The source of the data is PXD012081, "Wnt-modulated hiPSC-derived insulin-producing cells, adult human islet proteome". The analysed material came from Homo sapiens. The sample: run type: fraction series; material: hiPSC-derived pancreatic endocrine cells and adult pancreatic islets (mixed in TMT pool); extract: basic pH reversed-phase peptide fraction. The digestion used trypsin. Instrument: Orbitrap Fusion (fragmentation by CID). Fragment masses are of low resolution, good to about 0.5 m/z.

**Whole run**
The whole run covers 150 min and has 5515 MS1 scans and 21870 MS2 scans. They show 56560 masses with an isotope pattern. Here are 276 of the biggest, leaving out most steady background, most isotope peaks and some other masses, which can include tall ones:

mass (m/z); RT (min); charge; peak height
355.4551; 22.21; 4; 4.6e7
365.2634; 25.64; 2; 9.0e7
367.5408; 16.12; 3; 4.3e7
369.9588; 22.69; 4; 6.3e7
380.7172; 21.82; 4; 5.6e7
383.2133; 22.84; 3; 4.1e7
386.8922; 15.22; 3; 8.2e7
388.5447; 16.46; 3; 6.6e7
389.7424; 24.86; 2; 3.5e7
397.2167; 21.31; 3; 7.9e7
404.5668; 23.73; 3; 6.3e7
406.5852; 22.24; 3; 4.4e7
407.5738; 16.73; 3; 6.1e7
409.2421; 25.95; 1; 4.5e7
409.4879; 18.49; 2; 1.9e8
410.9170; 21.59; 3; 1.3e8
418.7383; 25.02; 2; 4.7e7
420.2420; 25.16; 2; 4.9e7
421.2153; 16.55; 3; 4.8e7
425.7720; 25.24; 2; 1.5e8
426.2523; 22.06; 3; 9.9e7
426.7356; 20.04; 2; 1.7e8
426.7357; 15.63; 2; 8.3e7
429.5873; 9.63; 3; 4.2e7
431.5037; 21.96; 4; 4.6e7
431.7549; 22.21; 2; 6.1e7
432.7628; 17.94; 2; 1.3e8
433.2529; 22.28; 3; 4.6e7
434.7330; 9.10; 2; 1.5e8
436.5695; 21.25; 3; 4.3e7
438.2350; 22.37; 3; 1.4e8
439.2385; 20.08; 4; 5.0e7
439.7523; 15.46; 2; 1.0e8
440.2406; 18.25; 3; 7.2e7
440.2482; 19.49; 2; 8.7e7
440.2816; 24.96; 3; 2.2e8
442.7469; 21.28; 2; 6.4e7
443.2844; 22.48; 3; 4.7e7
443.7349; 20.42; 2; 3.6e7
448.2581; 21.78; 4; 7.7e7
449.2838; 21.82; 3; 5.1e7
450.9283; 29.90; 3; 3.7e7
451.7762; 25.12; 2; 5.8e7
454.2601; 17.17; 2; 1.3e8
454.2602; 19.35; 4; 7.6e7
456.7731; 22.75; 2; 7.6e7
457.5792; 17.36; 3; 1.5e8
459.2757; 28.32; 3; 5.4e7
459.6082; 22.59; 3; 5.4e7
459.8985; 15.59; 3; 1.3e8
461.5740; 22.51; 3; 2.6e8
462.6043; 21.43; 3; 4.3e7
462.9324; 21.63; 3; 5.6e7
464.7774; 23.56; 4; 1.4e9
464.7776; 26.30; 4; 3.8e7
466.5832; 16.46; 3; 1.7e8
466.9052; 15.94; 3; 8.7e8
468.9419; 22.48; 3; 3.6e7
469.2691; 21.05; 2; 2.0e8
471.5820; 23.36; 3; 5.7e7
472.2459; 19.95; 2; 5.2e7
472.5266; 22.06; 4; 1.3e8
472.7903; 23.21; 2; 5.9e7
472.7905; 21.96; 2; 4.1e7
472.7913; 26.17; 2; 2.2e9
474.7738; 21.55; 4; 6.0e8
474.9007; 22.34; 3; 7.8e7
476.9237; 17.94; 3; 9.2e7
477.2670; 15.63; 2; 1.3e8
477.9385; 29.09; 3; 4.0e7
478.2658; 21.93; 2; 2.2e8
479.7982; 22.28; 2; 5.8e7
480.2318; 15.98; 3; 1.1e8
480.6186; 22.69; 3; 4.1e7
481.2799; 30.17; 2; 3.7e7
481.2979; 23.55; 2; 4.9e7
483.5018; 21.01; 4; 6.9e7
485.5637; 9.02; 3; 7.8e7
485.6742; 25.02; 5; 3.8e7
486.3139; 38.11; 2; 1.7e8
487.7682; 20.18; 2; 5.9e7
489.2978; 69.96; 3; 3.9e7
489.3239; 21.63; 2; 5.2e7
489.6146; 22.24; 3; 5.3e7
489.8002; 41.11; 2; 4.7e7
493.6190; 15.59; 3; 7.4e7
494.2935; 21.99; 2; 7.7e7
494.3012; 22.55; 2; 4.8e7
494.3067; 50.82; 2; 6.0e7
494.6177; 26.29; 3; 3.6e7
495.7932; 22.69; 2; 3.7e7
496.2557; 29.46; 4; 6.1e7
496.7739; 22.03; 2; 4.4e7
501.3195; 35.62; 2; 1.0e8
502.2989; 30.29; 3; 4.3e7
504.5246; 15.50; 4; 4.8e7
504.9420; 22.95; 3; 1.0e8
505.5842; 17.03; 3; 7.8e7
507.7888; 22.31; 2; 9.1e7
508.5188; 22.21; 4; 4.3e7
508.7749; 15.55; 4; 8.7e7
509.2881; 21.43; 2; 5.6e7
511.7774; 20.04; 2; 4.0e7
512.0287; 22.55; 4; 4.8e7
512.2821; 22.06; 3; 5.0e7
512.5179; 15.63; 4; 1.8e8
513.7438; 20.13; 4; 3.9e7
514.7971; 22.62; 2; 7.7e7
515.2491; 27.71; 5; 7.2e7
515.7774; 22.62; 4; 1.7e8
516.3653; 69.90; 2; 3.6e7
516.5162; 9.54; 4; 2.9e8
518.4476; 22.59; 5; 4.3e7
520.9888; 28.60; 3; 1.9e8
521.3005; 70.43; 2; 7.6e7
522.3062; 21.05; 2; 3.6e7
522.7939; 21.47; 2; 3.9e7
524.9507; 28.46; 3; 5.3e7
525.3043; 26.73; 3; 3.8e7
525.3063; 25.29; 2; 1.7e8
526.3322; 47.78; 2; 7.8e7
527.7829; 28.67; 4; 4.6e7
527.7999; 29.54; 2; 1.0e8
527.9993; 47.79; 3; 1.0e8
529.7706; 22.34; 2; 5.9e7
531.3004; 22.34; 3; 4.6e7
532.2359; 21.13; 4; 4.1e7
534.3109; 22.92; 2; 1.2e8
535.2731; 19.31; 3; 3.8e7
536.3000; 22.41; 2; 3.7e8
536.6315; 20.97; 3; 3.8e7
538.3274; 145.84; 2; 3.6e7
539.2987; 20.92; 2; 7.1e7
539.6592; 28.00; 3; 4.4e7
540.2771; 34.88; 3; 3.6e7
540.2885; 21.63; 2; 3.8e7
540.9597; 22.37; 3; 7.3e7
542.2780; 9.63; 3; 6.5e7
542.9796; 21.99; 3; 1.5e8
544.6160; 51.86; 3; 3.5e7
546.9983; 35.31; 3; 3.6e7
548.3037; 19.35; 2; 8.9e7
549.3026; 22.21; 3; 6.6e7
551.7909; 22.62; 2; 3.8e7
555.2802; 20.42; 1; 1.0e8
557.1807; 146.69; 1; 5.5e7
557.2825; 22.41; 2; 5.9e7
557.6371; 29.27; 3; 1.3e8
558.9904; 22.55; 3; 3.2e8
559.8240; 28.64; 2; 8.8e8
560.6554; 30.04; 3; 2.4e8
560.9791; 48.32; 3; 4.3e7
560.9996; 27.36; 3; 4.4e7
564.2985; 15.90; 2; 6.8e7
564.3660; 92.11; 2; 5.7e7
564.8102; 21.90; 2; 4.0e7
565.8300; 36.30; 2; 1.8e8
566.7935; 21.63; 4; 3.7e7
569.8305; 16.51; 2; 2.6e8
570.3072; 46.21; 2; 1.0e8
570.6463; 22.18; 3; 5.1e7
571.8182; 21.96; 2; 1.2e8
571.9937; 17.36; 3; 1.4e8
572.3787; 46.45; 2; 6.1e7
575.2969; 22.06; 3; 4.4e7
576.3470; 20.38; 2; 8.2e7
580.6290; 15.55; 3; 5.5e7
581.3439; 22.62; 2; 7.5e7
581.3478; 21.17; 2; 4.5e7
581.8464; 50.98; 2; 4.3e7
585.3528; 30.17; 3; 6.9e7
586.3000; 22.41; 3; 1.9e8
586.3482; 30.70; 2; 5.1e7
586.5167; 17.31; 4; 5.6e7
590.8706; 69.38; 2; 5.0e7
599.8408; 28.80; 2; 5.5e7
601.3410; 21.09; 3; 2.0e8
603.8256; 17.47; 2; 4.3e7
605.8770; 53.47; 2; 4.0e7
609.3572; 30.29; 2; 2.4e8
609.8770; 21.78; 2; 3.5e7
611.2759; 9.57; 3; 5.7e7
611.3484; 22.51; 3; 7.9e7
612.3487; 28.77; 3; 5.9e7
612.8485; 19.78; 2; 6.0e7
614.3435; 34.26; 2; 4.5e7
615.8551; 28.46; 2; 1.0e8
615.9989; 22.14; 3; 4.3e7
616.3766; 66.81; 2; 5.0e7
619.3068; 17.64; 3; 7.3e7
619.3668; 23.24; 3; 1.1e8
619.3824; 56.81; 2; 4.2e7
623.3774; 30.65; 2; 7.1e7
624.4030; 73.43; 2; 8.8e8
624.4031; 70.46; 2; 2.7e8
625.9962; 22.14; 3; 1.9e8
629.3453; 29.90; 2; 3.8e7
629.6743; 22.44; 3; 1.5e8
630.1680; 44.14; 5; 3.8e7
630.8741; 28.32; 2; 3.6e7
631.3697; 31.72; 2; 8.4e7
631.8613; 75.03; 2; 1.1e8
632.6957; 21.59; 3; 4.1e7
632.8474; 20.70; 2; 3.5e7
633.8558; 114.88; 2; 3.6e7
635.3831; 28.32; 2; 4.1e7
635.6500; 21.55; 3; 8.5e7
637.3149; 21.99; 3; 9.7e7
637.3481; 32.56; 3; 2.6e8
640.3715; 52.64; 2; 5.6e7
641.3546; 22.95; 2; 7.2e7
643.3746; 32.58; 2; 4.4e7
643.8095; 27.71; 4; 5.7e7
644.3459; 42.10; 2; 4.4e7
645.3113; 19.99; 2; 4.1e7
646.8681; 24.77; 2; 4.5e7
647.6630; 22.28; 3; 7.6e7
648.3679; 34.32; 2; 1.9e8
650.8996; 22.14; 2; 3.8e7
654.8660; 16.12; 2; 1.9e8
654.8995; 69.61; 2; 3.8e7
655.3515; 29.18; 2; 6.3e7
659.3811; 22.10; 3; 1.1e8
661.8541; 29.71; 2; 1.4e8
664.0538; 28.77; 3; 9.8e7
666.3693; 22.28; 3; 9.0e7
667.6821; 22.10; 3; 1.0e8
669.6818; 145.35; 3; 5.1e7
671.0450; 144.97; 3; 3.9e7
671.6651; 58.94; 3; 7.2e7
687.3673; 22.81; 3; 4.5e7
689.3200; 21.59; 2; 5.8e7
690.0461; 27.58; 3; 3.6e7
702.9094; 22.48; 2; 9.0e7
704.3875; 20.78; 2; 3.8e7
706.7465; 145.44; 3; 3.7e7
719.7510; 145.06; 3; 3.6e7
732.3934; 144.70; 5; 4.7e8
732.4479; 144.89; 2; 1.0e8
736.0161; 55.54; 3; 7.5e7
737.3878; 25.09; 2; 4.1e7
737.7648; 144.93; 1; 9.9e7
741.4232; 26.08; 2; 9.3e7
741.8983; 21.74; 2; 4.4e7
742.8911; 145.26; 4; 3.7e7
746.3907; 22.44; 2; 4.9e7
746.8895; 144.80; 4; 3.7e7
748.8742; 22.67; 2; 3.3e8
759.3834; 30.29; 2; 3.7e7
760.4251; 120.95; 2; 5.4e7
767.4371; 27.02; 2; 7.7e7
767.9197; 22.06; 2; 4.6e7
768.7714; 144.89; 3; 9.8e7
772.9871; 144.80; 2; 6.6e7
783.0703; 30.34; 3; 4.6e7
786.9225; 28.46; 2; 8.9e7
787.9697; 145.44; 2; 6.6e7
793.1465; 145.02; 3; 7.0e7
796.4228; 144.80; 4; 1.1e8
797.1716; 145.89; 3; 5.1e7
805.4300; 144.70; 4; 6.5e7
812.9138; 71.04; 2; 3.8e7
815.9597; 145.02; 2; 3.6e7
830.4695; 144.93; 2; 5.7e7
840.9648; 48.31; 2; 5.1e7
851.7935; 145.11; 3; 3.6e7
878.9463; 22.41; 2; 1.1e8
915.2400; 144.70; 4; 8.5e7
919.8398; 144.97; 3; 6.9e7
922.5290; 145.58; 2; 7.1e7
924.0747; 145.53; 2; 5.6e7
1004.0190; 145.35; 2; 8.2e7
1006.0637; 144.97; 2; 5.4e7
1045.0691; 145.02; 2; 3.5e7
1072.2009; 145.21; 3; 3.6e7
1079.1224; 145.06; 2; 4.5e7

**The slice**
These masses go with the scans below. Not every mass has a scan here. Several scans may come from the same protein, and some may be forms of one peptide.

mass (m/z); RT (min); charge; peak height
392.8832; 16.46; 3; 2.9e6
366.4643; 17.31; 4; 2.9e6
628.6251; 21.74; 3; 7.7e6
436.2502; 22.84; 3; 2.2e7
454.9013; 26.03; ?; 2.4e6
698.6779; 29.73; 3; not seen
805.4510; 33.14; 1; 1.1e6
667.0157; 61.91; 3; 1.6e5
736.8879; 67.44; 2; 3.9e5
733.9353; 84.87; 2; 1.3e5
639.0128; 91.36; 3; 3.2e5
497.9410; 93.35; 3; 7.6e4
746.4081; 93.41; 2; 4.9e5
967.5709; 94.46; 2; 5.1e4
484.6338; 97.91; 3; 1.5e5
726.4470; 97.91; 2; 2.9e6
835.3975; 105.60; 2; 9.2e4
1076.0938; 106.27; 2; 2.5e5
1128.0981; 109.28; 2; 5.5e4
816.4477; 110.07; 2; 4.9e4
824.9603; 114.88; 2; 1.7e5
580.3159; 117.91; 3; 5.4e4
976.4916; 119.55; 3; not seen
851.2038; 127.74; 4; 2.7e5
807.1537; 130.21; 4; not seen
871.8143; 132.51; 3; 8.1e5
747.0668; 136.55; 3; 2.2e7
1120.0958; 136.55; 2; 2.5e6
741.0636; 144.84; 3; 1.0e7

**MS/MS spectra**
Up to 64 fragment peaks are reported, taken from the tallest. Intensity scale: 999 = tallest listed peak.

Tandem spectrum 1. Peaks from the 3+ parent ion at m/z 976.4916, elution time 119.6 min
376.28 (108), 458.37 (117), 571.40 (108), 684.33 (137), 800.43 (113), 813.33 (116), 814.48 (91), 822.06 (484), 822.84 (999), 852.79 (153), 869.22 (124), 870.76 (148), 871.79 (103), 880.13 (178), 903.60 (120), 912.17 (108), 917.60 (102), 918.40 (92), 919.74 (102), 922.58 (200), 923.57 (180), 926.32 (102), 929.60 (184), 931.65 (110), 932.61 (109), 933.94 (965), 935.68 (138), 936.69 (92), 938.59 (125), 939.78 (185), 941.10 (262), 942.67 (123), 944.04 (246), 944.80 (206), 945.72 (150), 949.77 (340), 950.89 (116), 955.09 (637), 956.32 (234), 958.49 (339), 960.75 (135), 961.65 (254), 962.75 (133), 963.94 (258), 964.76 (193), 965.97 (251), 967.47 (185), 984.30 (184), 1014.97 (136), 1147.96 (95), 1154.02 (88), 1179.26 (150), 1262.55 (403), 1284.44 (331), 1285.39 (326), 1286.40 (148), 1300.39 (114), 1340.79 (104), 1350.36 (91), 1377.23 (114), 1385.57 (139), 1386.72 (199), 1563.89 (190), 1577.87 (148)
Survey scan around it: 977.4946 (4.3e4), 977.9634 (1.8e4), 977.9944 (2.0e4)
Call: (+229.16)-VEIIANDQGN(+0.98)RTTPSYVAFTDTER - 0.70; else (+229.16)-VEILANDQGN(+0.98)RTTPSYVAFTDTER - 0.15; else (+229.16)-VEIIANDQGNR(+0.98)TTPSYVAFTDTER - 0.05
Source protein: Heat shock 70 kDa protein 1A (HSPA1A, P0DMV8) (or a close relative)
Fragment matches under the best match: 822.84 [y14 2+], 1262.55 [b21 2+], 1284.44 [b10], 984.30 [b7], 880.13 [y15 2+], 1179.26 [y21 2+], 870.76 [b14 2+ or y15-H2O 2+], 684.33 [b4], 869.22 [b6], 1300.39 [y23 2+], 1377.23 [b23 2+], 1154.02 [b19 2+]

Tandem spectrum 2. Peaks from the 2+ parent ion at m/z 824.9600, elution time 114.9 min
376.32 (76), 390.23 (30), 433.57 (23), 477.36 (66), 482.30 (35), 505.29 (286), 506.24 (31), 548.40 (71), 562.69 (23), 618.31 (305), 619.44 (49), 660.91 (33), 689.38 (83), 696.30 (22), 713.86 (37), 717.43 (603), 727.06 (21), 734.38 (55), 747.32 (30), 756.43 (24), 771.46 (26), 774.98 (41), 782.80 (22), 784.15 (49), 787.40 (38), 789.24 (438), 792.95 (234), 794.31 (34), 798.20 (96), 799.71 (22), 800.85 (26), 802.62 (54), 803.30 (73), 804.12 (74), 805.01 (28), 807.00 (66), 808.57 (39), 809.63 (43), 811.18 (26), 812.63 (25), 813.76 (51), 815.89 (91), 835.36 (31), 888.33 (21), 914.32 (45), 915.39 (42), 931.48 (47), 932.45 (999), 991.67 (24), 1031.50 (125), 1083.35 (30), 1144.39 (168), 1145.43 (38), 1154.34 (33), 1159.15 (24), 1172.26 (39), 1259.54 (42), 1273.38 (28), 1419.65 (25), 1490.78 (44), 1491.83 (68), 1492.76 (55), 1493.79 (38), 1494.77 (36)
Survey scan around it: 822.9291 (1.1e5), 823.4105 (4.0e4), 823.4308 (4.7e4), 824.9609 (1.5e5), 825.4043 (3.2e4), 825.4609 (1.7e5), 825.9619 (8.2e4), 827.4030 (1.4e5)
Call: (+229.16)-C(+57.02)DLVPTWATK(+229.16) - 0.99
Source protein: Nucleolar GTP-binding protein 2 (GNL2, Q13823)
Fragment matches: 932.45 [y6], 717.43 [b4], 618.31 [b3], 505.29 [b2], 1031.50 [y7], 815.89 [prec-H2O 2+], 689.38 [a4], 376.32 [y1], 548.40 [y3], 477.36 [y2], 734.38 [y4], 619.44 [b3 isotope], 506.24 [b2 isotope], 390.23 [b1]

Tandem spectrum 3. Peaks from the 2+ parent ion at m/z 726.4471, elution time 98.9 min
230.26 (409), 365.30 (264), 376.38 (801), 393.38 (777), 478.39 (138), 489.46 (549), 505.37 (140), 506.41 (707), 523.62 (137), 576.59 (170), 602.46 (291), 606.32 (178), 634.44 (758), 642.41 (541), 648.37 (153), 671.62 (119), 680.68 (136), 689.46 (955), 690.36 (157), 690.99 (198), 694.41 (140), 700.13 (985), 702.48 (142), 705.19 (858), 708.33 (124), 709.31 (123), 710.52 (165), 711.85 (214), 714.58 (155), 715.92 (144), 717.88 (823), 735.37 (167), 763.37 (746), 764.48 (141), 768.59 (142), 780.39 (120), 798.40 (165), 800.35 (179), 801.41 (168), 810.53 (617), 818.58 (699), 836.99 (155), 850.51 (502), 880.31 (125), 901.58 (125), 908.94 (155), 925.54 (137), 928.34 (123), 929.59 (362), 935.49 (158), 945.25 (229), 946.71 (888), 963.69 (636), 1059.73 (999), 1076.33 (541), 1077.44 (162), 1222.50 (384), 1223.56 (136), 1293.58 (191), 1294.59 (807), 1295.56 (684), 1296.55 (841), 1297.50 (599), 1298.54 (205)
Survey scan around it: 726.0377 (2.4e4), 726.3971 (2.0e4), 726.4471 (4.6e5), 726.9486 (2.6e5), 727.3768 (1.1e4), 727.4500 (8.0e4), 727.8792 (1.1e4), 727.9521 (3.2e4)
Call: (+229.16)-YLQESLLK(+229.16) - 0.99
Source protein: Laminin subunit alpha-1 (LAMA1, P25391)
Fragment matches: 1059.73 [y7], 689.46 [y4], 946.71 [y6], 717.88 [prec-H2O 2+], 376.38 [y1], 393.38 [b1], 634.44 [b3], 763.37 [b4], 506.41 [b2], 818.58 [y5], 963.69 [b6], 489.46 [y2], 850.51 [b5], 602.46 [y3], 365.30 [a1], 606.32 [a3], 690.36 [y4 isotope], 764.48 [b4 isotope], 478.39 [a2]

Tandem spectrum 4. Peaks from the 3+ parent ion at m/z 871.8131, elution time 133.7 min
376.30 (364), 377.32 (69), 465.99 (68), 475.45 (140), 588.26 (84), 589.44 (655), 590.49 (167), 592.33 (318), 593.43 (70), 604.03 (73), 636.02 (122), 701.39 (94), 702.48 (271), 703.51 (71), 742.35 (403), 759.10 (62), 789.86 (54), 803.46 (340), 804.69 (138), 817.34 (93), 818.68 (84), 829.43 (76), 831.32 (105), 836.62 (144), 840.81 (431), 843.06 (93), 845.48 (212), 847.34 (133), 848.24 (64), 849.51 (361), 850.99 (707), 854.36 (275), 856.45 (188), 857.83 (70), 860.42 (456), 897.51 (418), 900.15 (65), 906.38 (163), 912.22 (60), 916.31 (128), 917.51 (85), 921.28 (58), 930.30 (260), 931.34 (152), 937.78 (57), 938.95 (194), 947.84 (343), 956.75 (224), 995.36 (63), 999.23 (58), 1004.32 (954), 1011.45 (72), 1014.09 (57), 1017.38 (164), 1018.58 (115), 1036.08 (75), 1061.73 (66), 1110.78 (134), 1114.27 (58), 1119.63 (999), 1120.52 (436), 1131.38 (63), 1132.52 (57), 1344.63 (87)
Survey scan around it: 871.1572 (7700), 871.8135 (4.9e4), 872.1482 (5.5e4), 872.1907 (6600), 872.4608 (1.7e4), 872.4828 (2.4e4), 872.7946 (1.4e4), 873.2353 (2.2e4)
Call: (+229.16)-AYQPQISSTNYNTLTLNVK(+229.16) - 0.99
Source protein: Laminin subunit alpha-1 (LAMA1, P25391)
Fragment matches: 1119.63 [b18 2+], 1004.32 [b16-H2O 2+], 589.44 [y3], 742.35 [b11 2+], 376.30 [y1], 849.51 [b13 2+], 803.46 [y5], 592.33 [b3], 702.48 [y4], 930.30 [b6], 956.75 [b15 2+], 590.49 [y3 isotope], 1017.38 [b7 or y7], 906.38 [b14 2+], 931.34 [b6 isotope], 475.45 [y2], 1110.78 [b18-H2O 2+], 817.34 [b5], 1011.45 [y16 2+], 703.51 [y4 isotope], 593.43 [b3 isotope], 377.32 [y1 isotope]

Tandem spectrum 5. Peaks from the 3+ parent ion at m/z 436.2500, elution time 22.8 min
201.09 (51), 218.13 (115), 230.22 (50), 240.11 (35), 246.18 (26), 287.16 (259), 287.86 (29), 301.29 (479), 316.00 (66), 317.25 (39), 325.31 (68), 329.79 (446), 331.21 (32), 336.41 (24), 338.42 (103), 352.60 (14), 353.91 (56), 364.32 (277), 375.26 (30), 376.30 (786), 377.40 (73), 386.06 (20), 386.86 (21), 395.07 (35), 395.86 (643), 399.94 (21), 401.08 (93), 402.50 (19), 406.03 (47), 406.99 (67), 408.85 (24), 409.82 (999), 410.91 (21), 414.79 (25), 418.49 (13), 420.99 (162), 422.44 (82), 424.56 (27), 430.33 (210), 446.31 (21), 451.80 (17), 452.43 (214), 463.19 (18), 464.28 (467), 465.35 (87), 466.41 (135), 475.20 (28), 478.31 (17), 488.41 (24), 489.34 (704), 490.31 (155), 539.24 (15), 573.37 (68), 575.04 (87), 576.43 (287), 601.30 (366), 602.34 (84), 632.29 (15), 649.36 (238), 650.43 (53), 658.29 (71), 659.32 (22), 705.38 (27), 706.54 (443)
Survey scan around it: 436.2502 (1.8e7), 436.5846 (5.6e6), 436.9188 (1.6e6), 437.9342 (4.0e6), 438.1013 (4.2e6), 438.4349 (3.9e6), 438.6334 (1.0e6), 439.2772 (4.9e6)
Call: (+229.16)-SFHGC(+57.02)IK(+229.16) - 0.99
Source protein: Laminin subunit alpha-1 (LAMA1, P25391)
Fragment matches: 409.82 [b5 2+], 376.30 [y1], 489.34 [y2], 301.29 [b3 2+], 464.28 [b2], 329.79 [b4 2+], 706.54 [y4], 601.30 [b3], 649.36 [y3], 430.33 [prec-H2O 3+], 490.31 [y2 isotope], 466.41 [b6 2+], 465.35 [b2 isotope], 602.34 [b3 isotope], 422.44 [y5 2+], 377.40 [y1 isotope], 658.29 [b4], 573.37 [a3], 650.43 [y3 isotope], 659.32 [b4 isotope]

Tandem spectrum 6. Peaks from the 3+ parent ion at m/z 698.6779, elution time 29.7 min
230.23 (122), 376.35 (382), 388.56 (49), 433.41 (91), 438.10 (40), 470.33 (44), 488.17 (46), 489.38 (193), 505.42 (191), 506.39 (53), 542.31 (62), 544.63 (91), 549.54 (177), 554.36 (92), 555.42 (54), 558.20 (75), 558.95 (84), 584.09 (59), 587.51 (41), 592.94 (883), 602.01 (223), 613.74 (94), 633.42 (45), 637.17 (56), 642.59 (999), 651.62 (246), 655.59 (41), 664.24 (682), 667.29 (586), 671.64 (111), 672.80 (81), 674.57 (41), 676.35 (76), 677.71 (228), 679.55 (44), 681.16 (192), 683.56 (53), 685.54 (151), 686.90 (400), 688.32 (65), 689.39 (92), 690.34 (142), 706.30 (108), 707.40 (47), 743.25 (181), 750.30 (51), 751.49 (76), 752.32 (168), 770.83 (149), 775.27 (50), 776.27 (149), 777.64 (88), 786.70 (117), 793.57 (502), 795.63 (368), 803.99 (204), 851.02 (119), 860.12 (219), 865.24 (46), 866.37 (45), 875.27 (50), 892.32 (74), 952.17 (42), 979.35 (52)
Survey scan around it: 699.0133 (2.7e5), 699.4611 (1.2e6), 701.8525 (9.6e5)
Call: (+229.16)-HYGYN(+0.98)SYSVSNSEK(+229.16) - 0.98
Source protein: Cathepsin B (CTSB, P07858)
Fragment matches: 642.59 [b9-H2O 2+], 592.94 [b8-H2O 2+], 793.57 [y5], 376.35 [y1], 795.63 [b12 2+], 651.62 [b9 2+], 602.01 [b8 2+], 860.12 [b13 2+], 505.42 [y2], 549.54 [b7-H2O 2+], 752.32 [b11 2+], 851.02 [b13-H2O 2+], 706.30 [y4], 689.39 [y4-NH3], 433.41 [b5 2+], 506.39 [y2 isotope], 750.30 [b4], 707.40 [y4 isotope], 587.51 [b3]

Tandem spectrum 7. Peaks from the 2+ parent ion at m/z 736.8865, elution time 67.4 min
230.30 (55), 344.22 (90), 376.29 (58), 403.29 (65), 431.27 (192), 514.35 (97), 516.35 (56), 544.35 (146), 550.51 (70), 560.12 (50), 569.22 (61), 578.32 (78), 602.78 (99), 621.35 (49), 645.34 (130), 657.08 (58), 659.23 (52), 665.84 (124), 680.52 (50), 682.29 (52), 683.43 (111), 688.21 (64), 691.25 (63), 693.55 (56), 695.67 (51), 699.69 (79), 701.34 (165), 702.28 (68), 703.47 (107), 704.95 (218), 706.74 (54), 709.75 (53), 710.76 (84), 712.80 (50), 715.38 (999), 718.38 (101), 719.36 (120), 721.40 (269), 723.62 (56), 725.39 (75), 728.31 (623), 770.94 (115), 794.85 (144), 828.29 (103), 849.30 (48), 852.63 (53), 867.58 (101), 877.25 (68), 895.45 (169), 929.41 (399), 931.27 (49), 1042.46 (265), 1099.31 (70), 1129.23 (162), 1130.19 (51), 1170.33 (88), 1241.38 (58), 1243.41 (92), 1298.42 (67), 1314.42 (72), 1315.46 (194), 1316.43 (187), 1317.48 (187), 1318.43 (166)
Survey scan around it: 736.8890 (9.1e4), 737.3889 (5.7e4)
Call: (+229.16)-NSITSYFGAAGR - 0.99
Source protein: Metal-response element-binding transcription factor 2 (MTF2, Q9Y483)
Fragment matches: 715.38 [b5-NH3], 728.31 [prec-H2O 2+], 929.41 [y9], 1042.46 [y10 or b7], 431.27 [y5 or b2], 895.45 [b6], 544.35 [b3], 645.34 [b4], 828.29 [y8], 344.22 [b1], 1170.33 [b9], 578.32 [y6], 403.29 [a2], 516.35 [a3]

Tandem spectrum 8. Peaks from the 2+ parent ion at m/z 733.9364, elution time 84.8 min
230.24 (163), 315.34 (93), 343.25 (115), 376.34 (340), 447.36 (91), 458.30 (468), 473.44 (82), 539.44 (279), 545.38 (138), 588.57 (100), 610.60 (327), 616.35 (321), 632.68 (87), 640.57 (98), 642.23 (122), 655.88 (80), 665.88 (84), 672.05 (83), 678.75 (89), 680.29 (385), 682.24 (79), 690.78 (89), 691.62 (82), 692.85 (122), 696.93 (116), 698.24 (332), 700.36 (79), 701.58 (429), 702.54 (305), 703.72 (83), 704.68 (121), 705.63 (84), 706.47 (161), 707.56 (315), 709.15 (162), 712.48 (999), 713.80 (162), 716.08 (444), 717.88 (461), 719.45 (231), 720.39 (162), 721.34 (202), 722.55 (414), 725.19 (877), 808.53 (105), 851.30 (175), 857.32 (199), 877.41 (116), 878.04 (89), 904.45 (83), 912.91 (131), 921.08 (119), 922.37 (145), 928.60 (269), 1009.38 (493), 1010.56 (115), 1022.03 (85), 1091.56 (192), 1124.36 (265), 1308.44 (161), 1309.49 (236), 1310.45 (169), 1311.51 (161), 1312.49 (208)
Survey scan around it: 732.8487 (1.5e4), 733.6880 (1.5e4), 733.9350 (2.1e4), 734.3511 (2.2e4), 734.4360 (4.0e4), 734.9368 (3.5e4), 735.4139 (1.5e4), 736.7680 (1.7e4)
Call: (+229.16)-IDSALQAYK(+229.16) - 0.99
Source protein: Granule associated Rac and RHOG effector protein 1 (GARRE1, O15063)
Fragment matches: 725.19 [prec-H2O 2+], 1009.38 [y7], 458.30 [b2], 376.34 [y1], 610.60 [y3], 616.35 [b4], 539.44 [y2], 928.60 [b7], 721.34 [y4-NH3], 857.32 [b6], 1091.56 [b8], 851.30 [y5], 922.37 [y6], 545.38 [b3], 343.25 [b1], 1010.56 [y7 isotope], 315.34 [a1]

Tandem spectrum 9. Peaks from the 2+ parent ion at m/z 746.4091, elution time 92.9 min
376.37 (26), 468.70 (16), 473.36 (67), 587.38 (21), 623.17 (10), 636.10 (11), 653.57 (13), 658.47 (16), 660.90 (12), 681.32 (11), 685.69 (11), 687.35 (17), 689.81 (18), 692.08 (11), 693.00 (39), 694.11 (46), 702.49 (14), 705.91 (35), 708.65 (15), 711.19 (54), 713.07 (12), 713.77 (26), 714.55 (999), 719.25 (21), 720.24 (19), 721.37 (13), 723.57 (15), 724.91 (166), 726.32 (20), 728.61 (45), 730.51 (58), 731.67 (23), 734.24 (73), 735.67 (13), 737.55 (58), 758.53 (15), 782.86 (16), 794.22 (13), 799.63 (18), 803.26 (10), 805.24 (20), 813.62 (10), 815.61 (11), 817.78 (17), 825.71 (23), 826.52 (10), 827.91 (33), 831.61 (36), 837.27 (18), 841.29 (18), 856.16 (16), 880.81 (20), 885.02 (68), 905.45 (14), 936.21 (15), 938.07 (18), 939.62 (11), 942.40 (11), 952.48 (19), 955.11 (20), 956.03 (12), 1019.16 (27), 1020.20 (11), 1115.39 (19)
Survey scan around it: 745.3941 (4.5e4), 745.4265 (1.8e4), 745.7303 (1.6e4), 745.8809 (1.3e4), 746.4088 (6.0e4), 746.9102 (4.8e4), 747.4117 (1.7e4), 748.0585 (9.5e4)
Call: (+229.16)-M(+15.99)YFAFNPK(+229.16) - 0.90
Source protein: Insulin-like growth factor 1 receptor (IGF1R, P08069)
Fragment matches: 734.24 [y4], 473.36 [y2], 737.55 [prec-H2O 2+], 376.37 [y1], 587.38 [y3]

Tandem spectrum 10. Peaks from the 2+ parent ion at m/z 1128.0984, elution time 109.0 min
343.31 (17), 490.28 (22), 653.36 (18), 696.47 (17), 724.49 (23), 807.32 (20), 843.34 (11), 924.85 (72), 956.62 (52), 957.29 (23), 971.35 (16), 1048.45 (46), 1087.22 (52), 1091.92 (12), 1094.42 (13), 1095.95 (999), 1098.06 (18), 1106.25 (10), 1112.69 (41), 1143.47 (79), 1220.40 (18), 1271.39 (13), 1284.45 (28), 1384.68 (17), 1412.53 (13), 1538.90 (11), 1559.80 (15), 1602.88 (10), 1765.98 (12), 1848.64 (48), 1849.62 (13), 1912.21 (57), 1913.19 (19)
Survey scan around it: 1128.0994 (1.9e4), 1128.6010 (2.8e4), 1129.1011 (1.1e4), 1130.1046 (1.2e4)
Call: (+229.16)-LPQQFQGDQLM(+15.99)AYGGK(+229.16) - 0.99
Source protein: Laminin subunit alpha-1 (LAMA1, P25391)
Fragment matches: 1143.47 [b8], 1112.69 [y8], 1284.45 [y10], 957.29 [y15 2+], 724.49 [y5], 490.28 [y3], 653.36 [y4], 1384.68 [b10], 1602.88 [b12]

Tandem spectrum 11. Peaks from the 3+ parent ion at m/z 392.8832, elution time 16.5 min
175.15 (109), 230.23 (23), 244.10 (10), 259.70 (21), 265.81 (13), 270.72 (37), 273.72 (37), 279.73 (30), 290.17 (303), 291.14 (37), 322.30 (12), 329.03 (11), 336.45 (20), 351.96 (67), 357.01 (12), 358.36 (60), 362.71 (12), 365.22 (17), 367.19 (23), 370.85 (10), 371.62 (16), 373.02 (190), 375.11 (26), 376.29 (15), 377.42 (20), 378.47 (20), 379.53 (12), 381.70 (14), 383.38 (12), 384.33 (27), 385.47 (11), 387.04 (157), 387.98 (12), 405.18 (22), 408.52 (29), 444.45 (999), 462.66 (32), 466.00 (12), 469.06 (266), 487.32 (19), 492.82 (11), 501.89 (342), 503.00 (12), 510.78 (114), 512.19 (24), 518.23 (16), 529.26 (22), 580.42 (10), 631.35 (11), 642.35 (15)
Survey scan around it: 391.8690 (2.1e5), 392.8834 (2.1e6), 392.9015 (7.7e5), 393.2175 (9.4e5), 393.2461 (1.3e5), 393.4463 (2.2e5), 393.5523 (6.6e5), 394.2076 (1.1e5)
Call: (+229.16)-RC(+57.02)LIDDR - 0.99
Source protein: Importin-7 (IPO7, O95373)
Fragment matches: 444.45 [b5 2+], 501.89 [b6 2+], 290.17 [y2], 175.15 [y1], 358.36 [a1], 273.72 [b2 2+], 405.18 [y3], 529.26 [b2-NH3], 259.70 [y4 2+]

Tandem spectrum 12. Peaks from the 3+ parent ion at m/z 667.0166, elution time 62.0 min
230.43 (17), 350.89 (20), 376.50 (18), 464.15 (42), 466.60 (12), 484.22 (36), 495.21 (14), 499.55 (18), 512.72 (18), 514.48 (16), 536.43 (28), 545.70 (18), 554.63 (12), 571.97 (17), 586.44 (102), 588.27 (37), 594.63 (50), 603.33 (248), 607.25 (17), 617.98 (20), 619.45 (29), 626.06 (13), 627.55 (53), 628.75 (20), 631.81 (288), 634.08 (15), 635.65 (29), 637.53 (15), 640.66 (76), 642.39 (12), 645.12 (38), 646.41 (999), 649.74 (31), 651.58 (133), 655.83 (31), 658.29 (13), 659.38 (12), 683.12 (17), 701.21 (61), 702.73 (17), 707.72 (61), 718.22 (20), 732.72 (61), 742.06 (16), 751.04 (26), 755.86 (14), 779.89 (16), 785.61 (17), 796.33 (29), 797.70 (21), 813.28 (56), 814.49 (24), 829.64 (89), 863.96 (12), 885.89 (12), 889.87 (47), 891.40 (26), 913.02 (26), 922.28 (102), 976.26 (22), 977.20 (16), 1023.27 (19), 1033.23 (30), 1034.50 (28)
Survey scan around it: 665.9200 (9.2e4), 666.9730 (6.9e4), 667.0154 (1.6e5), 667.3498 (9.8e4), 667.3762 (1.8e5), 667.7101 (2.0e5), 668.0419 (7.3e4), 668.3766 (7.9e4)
Call: (+229.16)-GNLLWYGHQDSPQVR - 0.99
Source protein: HAUS augmin-like complex subunit 5 (HAUS5, O94927)
Fragment matches: 586.44 [y5], 829.64 [y7], 701.21 [y6], 813.28 [b5], 627.55 [b4], 649.74 [b9 2+], 751.04 [b11 2+], 913.02 [b14 2+]

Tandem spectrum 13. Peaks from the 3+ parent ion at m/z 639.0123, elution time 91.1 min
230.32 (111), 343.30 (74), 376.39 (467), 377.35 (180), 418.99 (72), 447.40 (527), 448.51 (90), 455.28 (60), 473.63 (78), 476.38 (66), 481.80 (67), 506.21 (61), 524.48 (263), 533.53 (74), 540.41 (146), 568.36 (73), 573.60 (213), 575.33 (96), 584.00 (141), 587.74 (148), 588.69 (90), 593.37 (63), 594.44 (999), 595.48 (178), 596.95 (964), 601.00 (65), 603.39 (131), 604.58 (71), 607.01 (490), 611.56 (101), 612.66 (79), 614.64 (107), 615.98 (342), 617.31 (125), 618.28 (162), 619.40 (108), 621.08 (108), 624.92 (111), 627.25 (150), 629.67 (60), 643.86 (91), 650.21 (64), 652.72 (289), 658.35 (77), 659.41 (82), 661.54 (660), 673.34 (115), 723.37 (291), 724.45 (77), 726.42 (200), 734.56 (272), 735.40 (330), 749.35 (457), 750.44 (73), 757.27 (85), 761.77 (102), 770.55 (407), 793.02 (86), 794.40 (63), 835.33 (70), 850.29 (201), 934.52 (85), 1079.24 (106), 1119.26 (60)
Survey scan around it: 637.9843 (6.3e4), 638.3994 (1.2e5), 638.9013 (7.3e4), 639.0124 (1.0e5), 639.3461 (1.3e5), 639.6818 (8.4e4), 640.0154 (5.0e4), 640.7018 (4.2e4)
Call: (+229.16)-YQEVTNN(+0.98)LEFAK(+229.16) - 0.75; else (+229.16)-YQEVTN(+0.98)NLEFAK(+229.16) - 0.25
Source protein: Caprin-1 (CAPRIN1, Q14444)
Fragment matches under the best match: 594.44 [y3], 596.95 [b8 2+], 661.54 [b9 2+], 447.40 [y2], 376.39 [y1], 749.35 [b4], 770.55 [b11 2+], 723.37 [y4], 524.48 [y7-H2O 2+], 850.29 [b5], 595.48 [y3 isotope], 540.41 [b7 2+], 584.00 [y8 2+], 448.51 [y2 isotope], 934.52 [y6-NH3], 724.45 [y4 isotope], 533.53 [y7 2+], 750.44 [b4 isotope], 418.99 [y5 2+], 476.38 [y6 2+], 650.21 [b3]

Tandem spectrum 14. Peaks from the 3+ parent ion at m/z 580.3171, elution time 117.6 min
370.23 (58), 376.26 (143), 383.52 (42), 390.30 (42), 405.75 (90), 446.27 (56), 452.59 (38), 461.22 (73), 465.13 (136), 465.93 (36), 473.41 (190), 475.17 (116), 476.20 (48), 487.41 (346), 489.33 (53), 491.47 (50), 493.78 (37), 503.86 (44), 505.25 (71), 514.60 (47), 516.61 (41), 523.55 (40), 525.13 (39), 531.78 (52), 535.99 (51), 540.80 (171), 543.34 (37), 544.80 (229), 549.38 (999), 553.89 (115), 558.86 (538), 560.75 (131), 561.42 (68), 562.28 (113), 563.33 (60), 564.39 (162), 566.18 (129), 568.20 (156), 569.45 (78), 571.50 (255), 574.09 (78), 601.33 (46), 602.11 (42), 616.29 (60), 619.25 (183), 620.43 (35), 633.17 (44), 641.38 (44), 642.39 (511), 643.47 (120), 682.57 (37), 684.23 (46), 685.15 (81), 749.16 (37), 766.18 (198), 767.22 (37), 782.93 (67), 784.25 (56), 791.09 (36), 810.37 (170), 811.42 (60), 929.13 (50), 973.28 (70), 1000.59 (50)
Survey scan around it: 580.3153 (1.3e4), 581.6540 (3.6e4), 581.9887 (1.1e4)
Call: (+229.16)-VITVPAYFNDSQR - 0.99
Source protein: Heat shock 70 kDa protein 1A (HSPA1A, P0DMV8) (or a close relative)
Fragment matches: 549.38 [y9 2+], 642.39 [b4], 487.41 [b7 2+], 766.18 [y6], 619.25 [y5], 810.37 [b6], 465.13 [y7 2+], 560.75 [b8 2+], 643.47 [b4 isotope], 405.75 [b6 2+], 505.25 [y4], 811.42 [b6 isotope], 543.34 [b3], 767.22 [y6 isotope], 620.43 [y5 isotope]

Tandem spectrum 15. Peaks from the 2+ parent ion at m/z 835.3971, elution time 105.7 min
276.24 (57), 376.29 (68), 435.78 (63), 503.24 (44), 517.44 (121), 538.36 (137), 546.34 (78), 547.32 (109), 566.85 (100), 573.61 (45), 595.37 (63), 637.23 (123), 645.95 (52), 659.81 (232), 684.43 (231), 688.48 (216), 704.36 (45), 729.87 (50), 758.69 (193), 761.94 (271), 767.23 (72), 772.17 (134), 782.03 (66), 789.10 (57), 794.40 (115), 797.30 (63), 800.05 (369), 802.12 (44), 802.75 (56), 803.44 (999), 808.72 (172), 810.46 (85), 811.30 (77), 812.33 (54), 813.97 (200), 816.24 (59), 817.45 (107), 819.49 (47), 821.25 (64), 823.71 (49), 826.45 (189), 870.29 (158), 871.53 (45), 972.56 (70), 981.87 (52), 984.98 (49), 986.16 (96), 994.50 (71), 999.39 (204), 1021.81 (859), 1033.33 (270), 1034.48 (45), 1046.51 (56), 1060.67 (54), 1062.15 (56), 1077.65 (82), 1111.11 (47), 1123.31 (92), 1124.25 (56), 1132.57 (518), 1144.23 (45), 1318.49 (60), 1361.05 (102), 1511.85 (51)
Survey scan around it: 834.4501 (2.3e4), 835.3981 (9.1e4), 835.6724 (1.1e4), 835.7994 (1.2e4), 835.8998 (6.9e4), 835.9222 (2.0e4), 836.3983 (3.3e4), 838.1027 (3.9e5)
Call: (+229.16)-AFVHWYVGEGM(+15.99)E - 0.99
Source protein: Tubulin alpha-1A chain (TUBA1A, Q71U36) (or a close relative)
Fragment matches: 1132.57 [b7], 800.05 [y7], 761.94 [b11 2+], 1033.33 [b6], 659.81 [b9 2+], 684.43 [b4], 688.48 [b10 2+], 826.45 [prec-H2O 2+], 870.29 [b5], 538.36 [y5], 637.23 [y6], 517.44 [b6 2+], 547.32 [b3], 566.85 [b7 2+], 986.16 [y8], 1123.31 [y9], 1318.49 [b9], 1124.25 [y9 isotope], 1034.48 [b6 isotope]

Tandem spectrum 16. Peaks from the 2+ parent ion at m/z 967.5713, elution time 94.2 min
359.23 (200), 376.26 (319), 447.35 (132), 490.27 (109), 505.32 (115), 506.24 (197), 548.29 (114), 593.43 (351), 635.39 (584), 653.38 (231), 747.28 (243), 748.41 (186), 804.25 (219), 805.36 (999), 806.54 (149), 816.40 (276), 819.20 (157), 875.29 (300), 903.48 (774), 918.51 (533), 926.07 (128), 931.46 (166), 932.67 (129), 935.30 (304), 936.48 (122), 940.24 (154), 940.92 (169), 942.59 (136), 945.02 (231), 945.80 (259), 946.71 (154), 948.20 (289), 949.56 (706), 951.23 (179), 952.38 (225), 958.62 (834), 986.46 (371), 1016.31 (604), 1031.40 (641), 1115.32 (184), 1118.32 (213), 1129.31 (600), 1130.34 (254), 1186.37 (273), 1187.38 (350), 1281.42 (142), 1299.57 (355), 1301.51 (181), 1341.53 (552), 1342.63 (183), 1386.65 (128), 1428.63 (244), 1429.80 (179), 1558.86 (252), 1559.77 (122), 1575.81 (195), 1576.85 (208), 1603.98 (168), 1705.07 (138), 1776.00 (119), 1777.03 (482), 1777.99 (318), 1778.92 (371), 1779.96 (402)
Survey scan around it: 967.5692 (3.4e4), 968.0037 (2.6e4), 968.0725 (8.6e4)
Call: (+229.16)-TSSQNGVLLGISTAK(+229.16) - 0.99
Source protein: Laminin subunit alpha-1 (LAMA1, P25391)
Fragment matches: 805.36 [y6], 958.62 [prec-H2O 2+], 903.48 [b7], 1031.40 [y8], 1016.31 [b8], 1129.31 [b9], 635.39 [y4], 918.51 [y7], 1299.57 [b11], 1187.38 [y10], 376.26 [y1], 1186.37 [b10], 1130.34 [b9 isotope], 1558.86 [b14], 747.28 [b5], 804.25 [b6], 359.23 [y1-NH3], 1301.51 [y11], 1603.98 [y14], 806.54 [y6 isotope], 447.35 [y2], 1386.65 [b12], 1559.77 [b14 isotope], 505.32 [b3], 548.29 [y3]

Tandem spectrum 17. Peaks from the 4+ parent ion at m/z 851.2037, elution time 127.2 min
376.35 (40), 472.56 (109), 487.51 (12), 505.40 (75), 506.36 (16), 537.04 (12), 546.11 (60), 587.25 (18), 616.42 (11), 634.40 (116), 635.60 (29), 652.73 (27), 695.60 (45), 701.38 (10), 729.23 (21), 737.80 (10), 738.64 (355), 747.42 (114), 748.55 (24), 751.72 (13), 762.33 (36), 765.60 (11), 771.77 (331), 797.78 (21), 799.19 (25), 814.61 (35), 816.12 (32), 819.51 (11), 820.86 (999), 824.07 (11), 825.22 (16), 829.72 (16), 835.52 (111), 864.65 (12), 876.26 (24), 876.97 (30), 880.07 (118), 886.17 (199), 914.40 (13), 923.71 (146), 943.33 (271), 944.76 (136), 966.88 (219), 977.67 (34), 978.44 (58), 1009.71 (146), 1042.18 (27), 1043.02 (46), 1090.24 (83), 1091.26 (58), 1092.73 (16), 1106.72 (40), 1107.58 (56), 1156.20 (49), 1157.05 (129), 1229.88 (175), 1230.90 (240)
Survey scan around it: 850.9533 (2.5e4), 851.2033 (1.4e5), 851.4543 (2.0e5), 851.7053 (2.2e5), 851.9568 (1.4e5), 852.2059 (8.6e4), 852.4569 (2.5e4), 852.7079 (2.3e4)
Call: (+229.16)-EK(+229.16)VWAHYEEQPVEEVM(+15.99)PVLEEK(+229.16) - 0.99
Source protein: Staphylococcal nuclease domain-containing protein 1 (SND1, Q7KZF4)
Fragment matches: 820.86 [b16 3+], 738.64 [b14 3+], 771.77 [b15 3+], 943.33 [y6], 966.88 [b20 3+], 886.17 [b18 3+ or y13 2+], 1229.88 [b16 2+], 923.71 [b19 3+], 634.40 [y3], 747.42 [y4], 472.56 [y6 2+], 505.40 [y2], 376.35 [y1], 816.12 [b9 2+], 635.60 [y3 isotope], 748.55 [y4 isotope], 506.36 [y2 isotope]

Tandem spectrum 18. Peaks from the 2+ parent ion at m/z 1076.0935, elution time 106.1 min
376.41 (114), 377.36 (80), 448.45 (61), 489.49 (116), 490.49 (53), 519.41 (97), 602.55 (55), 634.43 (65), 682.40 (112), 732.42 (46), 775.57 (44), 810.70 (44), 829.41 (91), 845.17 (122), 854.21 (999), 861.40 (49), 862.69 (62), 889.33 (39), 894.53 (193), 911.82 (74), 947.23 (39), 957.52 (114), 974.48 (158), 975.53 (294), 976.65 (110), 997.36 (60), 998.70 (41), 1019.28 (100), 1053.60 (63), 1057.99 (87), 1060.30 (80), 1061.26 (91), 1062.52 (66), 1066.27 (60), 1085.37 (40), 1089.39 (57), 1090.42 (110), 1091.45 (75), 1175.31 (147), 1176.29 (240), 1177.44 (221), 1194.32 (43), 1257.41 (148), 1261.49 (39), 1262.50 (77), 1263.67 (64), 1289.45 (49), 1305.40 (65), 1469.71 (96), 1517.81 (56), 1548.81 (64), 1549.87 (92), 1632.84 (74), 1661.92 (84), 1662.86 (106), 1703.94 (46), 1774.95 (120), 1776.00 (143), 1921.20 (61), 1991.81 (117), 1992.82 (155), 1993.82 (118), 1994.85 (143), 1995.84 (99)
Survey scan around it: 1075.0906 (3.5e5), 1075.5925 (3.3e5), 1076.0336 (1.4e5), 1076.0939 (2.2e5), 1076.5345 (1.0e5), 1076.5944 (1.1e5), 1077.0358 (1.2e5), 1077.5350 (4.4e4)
Call: (+229.16)-M(+15.99)LEENLSRN(+0.98)LSEIK(+229.16) - 0.90
Source protein: Laminin subunit alpha-1 (LAMA1, P25391)
Fragment matches: 975.53 [b6], 1776.00 [b13], 1774.95 [y13], 489.49 [y2], 957.52 [b6-H2O], 376.41 [y1], 976.65 [b6 isotope], 1662.86 [b12], 1661.92 [y12], 1062.52 [b7], 862.69 [b5]

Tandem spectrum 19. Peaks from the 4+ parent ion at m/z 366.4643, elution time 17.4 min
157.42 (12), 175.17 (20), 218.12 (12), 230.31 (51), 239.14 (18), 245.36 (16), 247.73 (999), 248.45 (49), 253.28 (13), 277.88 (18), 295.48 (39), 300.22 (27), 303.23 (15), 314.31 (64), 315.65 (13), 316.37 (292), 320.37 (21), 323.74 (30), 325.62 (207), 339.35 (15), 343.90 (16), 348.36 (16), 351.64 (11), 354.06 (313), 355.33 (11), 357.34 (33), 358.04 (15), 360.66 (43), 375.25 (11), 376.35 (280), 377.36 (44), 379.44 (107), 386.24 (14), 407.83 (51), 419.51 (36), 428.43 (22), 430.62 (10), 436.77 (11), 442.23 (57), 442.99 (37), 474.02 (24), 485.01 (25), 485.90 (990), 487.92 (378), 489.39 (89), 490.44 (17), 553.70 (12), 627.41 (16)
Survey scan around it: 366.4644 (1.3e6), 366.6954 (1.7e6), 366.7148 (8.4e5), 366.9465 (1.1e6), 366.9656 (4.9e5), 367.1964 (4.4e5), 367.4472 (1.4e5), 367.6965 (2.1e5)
Against scan 5, this peptide measures about 156.10 Da heavier. Shared peaks include scan 5's y1 and y2. Shifted by that mass, divided by the ion's charge: scan 5's b3 2+ to 379.44 (b4 2+ here), b4 2+ to 407.83 (b5 2+ here), b5 2+ to 487.92 (b6 2+ here).
Call: (+229.16)-RSFHGC(+57.02)IK(+229.16) - 0.95
Source protein: Laminin subunit alpha-1 (LAMA1, P25391)
Fragment matches: 487.92 [b6 2+], 354.06 [y4 2+], 376.35 [y1], 325.62 [b6 3+ or y3 2+], 379.44 [b4 2+], 489.39 [y2], 407.83 [b5 2+], 377.36 [y1 isotope], 490.44 [y2 isotope]

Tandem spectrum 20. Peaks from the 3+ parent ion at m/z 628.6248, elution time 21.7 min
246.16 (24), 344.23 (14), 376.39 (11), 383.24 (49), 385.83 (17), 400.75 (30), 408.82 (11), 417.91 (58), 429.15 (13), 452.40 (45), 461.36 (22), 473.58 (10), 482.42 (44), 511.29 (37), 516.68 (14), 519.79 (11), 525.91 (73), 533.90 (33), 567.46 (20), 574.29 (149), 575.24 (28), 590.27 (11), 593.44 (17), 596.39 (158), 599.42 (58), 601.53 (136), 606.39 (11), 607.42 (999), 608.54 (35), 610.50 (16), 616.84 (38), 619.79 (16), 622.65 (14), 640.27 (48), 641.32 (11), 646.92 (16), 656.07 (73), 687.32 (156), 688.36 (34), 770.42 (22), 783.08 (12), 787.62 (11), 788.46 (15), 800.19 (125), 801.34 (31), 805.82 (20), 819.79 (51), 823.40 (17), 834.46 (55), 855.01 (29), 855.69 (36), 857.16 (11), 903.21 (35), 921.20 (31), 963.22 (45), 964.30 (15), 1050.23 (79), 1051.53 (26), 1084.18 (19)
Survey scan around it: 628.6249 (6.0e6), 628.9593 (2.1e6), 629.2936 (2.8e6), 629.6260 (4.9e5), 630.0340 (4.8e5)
Call: (+229.16)-AASDLM(+15.99)SYC(+57.02)EQHAR - 0.99
Source protein: Guanine nucleotide-binding protein G(I)/G(S)/G(O) subunit gamma-7 (GNG7, O60262)
Fragment matches: 687.32 [b5 or b10 2+], 574.29 [b4], 800.19 [y6], 1050.23 [y8], 525.91 [y8 2+], 656.07 [y10 2+], 599.42 [y9 2+], 834.46 [b6], 819.79 [b12 2+], 383.24 [y3], 640.27 [y5], 963.22 [y7], 482.42 [y7 2+], 511.29 [y4], 533.90 [b8-H2O 2+], 801.34 [y6 isotope], 400.75 [y6 2+], 575.24 [b4 isotope], 246.16 [y2], 461.36 [b7 2+], 964.30 [y7 isotope], 641.32 [y5 isotope]

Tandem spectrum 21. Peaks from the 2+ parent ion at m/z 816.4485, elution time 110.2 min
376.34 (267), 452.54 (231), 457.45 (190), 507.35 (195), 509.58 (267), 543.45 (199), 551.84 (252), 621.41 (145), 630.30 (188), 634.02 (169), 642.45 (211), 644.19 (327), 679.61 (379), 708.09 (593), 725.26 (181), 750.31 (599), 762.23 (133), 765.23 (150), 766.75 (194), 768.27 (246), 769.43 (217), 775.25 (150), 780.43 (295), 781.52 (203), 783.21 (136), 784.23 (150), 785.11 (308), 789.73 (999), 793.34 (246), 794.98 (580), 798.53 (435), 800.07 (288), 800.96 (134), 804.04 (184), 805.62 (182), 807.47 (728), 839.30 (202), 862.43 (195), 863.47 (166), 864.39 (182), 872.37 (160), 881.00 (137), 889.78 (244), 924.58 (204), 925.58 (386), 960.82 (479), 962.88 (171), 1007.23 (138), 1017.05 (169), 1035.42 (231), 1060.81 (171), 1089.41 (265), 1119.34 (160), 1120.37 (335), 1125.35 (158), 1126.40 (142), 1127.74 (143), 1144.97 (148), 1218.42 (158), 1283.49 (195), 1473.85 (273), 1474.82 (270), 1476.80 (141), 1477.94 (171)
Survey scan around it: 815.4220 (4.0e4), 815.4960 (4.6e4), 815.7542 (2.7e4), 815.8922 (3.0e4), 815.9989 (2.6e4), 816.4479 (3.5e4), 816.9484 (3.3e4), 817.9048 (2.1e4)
Call: (+229.16)-ALESYAFNMK(+229.16) - 0.99
Source protein: Heat shock 70 kDa protein 1A (HSPA1A, P0DMV8) (or a close relative)
Fragment matches: 807.47 [prec-H2O 2+], 750.31 [y4-H2O], 376.34 [y1], 1089.41 [y7], 793.34 [b5], 768.27 [y4], 839.30 [y5], 543.45 [b3], 507.35 [y2], 630.30 [b4], 864.39 [b6], 1125.35 [b8], 1218.42 [y8], 775.25 [b5-H2O], 621.41 [y3], 1126.40 [b8 isotope]

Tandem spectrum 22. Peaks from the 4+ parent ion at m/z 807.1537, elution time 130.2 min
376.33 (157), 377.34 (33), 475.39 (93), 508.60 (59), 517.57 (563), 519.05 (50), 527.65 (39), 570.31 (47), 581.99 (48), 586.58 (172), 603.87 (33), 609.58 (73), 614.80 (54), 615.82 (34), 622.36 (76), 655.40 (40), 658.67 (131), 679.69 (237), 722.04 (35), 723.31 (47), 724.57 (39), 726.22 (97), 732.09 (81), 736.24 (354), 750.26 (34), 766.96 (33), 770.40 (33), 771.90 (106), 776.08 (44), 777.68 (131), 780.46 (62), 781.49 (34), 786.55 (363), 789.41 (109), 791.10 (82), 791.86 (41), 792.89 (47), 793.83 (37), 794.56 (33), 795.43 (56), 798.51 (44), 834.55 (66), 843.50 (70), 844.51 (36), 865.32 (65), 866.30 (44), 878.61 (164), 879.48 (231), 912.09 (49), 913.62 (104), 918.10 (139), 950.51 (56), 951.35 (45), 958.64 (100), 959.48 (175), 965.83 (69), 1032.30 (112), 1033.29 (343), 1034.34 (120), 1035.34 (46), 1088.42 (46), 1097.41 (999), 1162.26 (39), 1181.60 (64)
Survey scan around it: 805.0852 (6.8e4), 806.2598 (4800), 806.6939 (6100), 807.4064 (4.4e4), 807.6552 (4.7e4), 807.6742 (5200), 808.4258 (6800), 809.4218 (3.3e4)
Call: (+229.16)-AYHEQLSVAEITN(+0.98)AC(+57.02)FEPANQM(+15.99)VK(+229.16) - 0.50; else (+229.16)-AYHEQLSVAEITNAC(+57.02)FEPAN(+0.98)QM(+15.99)VK(+229.16) - 0.35; else (+229.16)-AYHEQ(+0.98)LSVAEITNAC(+57.02)FEPANQM(+15.99)VK(+229.16) - 0.05
Source protein: Tubulin alpha-1A chain (TUBA1A, Q71U36) (or a close relative)
Fragment matches under the best match: 1097.41 [b17 2+], 786.55 [b12 2+], 736.24 [b11 2+], 1033.29 [b16 2+], 679.69 [b10 2+], 879.48 [b14 2+], 959.48 [b15 2+], 878.61 [y13 2+], 376.33 [y1], 777.68 [b12-H2O 2+], 475.39 [y2], 622.36 [y3], 1181.60 [b19 2+], 377.34 [y1 isotope]

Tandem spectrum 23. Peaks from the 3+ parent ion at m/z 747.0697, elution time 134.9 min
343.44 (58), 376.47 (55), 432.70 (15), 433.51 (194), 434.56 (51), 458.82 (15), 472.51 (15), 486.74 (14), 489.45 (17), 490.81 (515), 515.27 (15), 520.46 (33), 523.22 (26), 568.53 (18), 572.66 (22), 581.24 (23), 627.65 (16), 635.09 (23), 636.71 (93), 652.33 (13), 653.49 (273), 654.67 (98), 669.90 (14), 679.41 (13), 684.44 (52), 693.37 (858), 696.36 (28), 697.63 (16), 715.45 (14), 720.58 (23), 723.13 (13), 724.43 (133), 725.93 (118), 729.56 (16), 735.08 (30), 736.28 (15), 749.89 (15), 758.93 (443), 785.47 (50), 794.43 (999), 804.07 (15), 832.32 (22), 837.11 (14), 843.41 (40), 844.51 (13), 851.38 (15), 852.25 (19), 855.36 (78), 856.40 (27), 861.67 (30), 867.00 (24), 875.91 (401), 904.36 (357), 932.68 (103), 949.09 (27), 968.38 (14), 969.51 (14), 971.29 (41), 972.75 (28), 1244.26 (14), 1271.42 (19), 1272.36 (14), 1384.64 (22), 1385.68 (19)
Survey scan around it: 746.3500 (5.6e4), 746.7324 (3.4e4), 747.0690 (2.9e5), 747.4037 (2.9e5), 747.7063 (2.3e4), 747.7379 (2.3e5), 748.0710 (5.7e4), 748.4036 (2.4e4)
Compared with scan 10, the neutral mass is about 15.99 Da lighter. Recurring here: scan 10's b10, y4 and y5. Shifted by that mass, divided by the ion's charge: that scan's y15 2+ to 949.09.
Call: (+229.16)-LPQQFQGDQLMAYGGK(+229.16) - 0.99
Source protein: Laminin subunit alpha-1 (LAMA1, P25391)
Fragment matches: 693.37 [b10 2+], 490.81 [y3], 875.91 [b13 2+], 904.36 [b14 2+], 653.49 [y4], 433.51 [y2], 724.43 [y5], 932.68 [b15 2+], 654.67 [y4 isotope], 636.71 [b9 2+], 855.36 [y6], 343.44 [b1], 376.47 [y1], 434.56 [y2 isotope], 843.41 [b5], 696.36 [b4], 949.09 [y15 2+], 856.40 [y6 isotope], 635.09 [y10 2+], 1384.64 [b10], 572.66 [b8 2+], 1385.68 [b10 isotope], 844.51 [b5 isotope]

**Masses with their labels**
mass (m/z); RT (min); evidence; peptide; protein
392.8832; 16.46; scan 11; (+229.16)-RC(+57.02)LIDDR; IPO7
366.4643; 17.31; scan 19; (+229.16)-RSFHGC(+57.02)IK(+229.16); LAMA1
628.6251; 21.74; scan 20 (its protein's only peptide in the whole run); (+229.16)-AASDLM(+15.99)SYC(+57.02)EQHAR; GNG7 (rests on one peptide)
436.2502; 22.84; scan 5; (+229.16)-SFHGC(+57.02)IK(+229.16); LAMA1
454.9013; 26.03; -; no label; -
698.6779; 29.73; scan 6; (+229.16)-HYGYN(+0.98)SYSVSNSEK(+229.16); CTSB
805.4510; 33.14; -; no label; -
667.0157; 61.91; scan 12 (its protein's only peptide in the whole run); (+229.16)-GNLLWYGHQDSPQVR; HAUS5 (rests on one peptide)
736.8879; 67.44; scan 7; (+229.16)-NSITSYFGAAGR; MTF2
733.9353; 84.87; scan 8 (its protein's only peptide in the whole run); (+229.16)-IDSALQAYK(+229.16); GARRE1 (rests on one peptide)
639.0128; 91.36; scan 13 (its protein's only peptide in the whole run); (+229.16)-YQEVTNN(+0.98)LEFAK(+229.16) (site uncertain); CAPRIN1 (rests on one peptide)
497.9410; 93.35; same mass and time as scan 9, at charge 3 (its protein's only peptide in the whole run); (+229.16)-M(+15.99)YFAFNPK(+229.16); IGF1R (rests on one peptide)
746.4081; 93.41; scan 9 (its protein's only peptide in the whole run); (+229.16)-M(+15.99)YFAFNPK(+229.16); IGF1R (rests on one peptide)
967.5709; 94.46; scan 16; (+229.16)-TSSQNGVLLGISTAK(+229.16); LAMA1
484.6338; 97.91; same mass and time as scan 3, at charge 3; (+229.16)-YLQESLLK(+229.16); LAMA1
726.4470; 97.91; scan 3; (+229.16)-YLQESLLK(+229.16); LAMA1
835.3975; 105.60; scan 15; (+229.16)-AFVHWYVGEGM(+15.99)E; TUBA1A (or a close relative)
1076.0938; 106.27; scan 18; (+229.16)-M(+15.99)LEENLSRN(+0.98)LSEIK(+229.16); LAMA1
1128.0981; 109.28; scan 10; (+229.16)-LPQQFQGDQLM(+15.99)AYGGK(+229.16); LAMA1
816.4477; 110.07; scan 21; (+229.16)-ALESYAFNMK(+229.16); HSPA1A (or a close relative)
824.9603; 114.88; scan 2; (+229.16)-C(+57.02)DLVPTWATK(+229.16); GNL2
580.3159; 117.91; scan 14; (+229.16)-VITVPAYFNDSQR; HSPA1A (or a close relative)
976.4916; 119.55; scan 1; (+229.16)-VEIIANDQGN(+0.98)RTTPSYVAFTDTER (site uncertain); HSPA1A (or a close relative)
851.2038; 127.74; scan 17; (+229.16)-EK(+229.16)VWAHYEEQPVEEVM(+15.99)PVLEEK(+229.16); SND1
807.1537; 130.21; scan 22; (+229.16)-AYHEQLSVAEITN(+0.98)AC(+57.02)FEPANQM(+15.99)VK(+229.16) (site uncertain); TUBA1A (or a close relative)
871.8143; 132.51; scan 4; (+229.16)-AYQPQISSTNYNTLTLNVK(+229.16); LAMA1
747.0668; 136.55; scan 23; (+229.16)-LPQQFQGDQLMAYGGK(+229.16); LAMA1
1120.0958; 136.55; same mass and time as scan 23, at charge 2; (+229.16)-LPQQFQGDQLMAYGGK(+229.16); LAMA1
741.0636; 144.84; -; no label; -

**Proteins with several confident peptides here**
- Scans 1, 14 and 21: 3 peptides of Heat shock 70 kDa protein 1A (HSPA1A, P0DMV8). These scans cover residues 26-49, 143-155 and 541-550 of its 641 residues. Each could also come from a close relative.
- Scans 3, 4, 5, 10, 16, 18, 19 and 23: 7 peptides of Laminin subunit alpha-1 (LAMA1, P25391). These scans cover residues 1221-1236, 1600-1607, 2090-2103, 2129-2147, 2641-2648 and 2922-2936 of its 3075 residues.
- Scans 15 and 22: 2 peptides of Tubulin alpha-1A chain (TUBA1A, Q71U36). These scans cover residues 281-304 and 403-414 of its 451 residues. Each could also come from a close relative.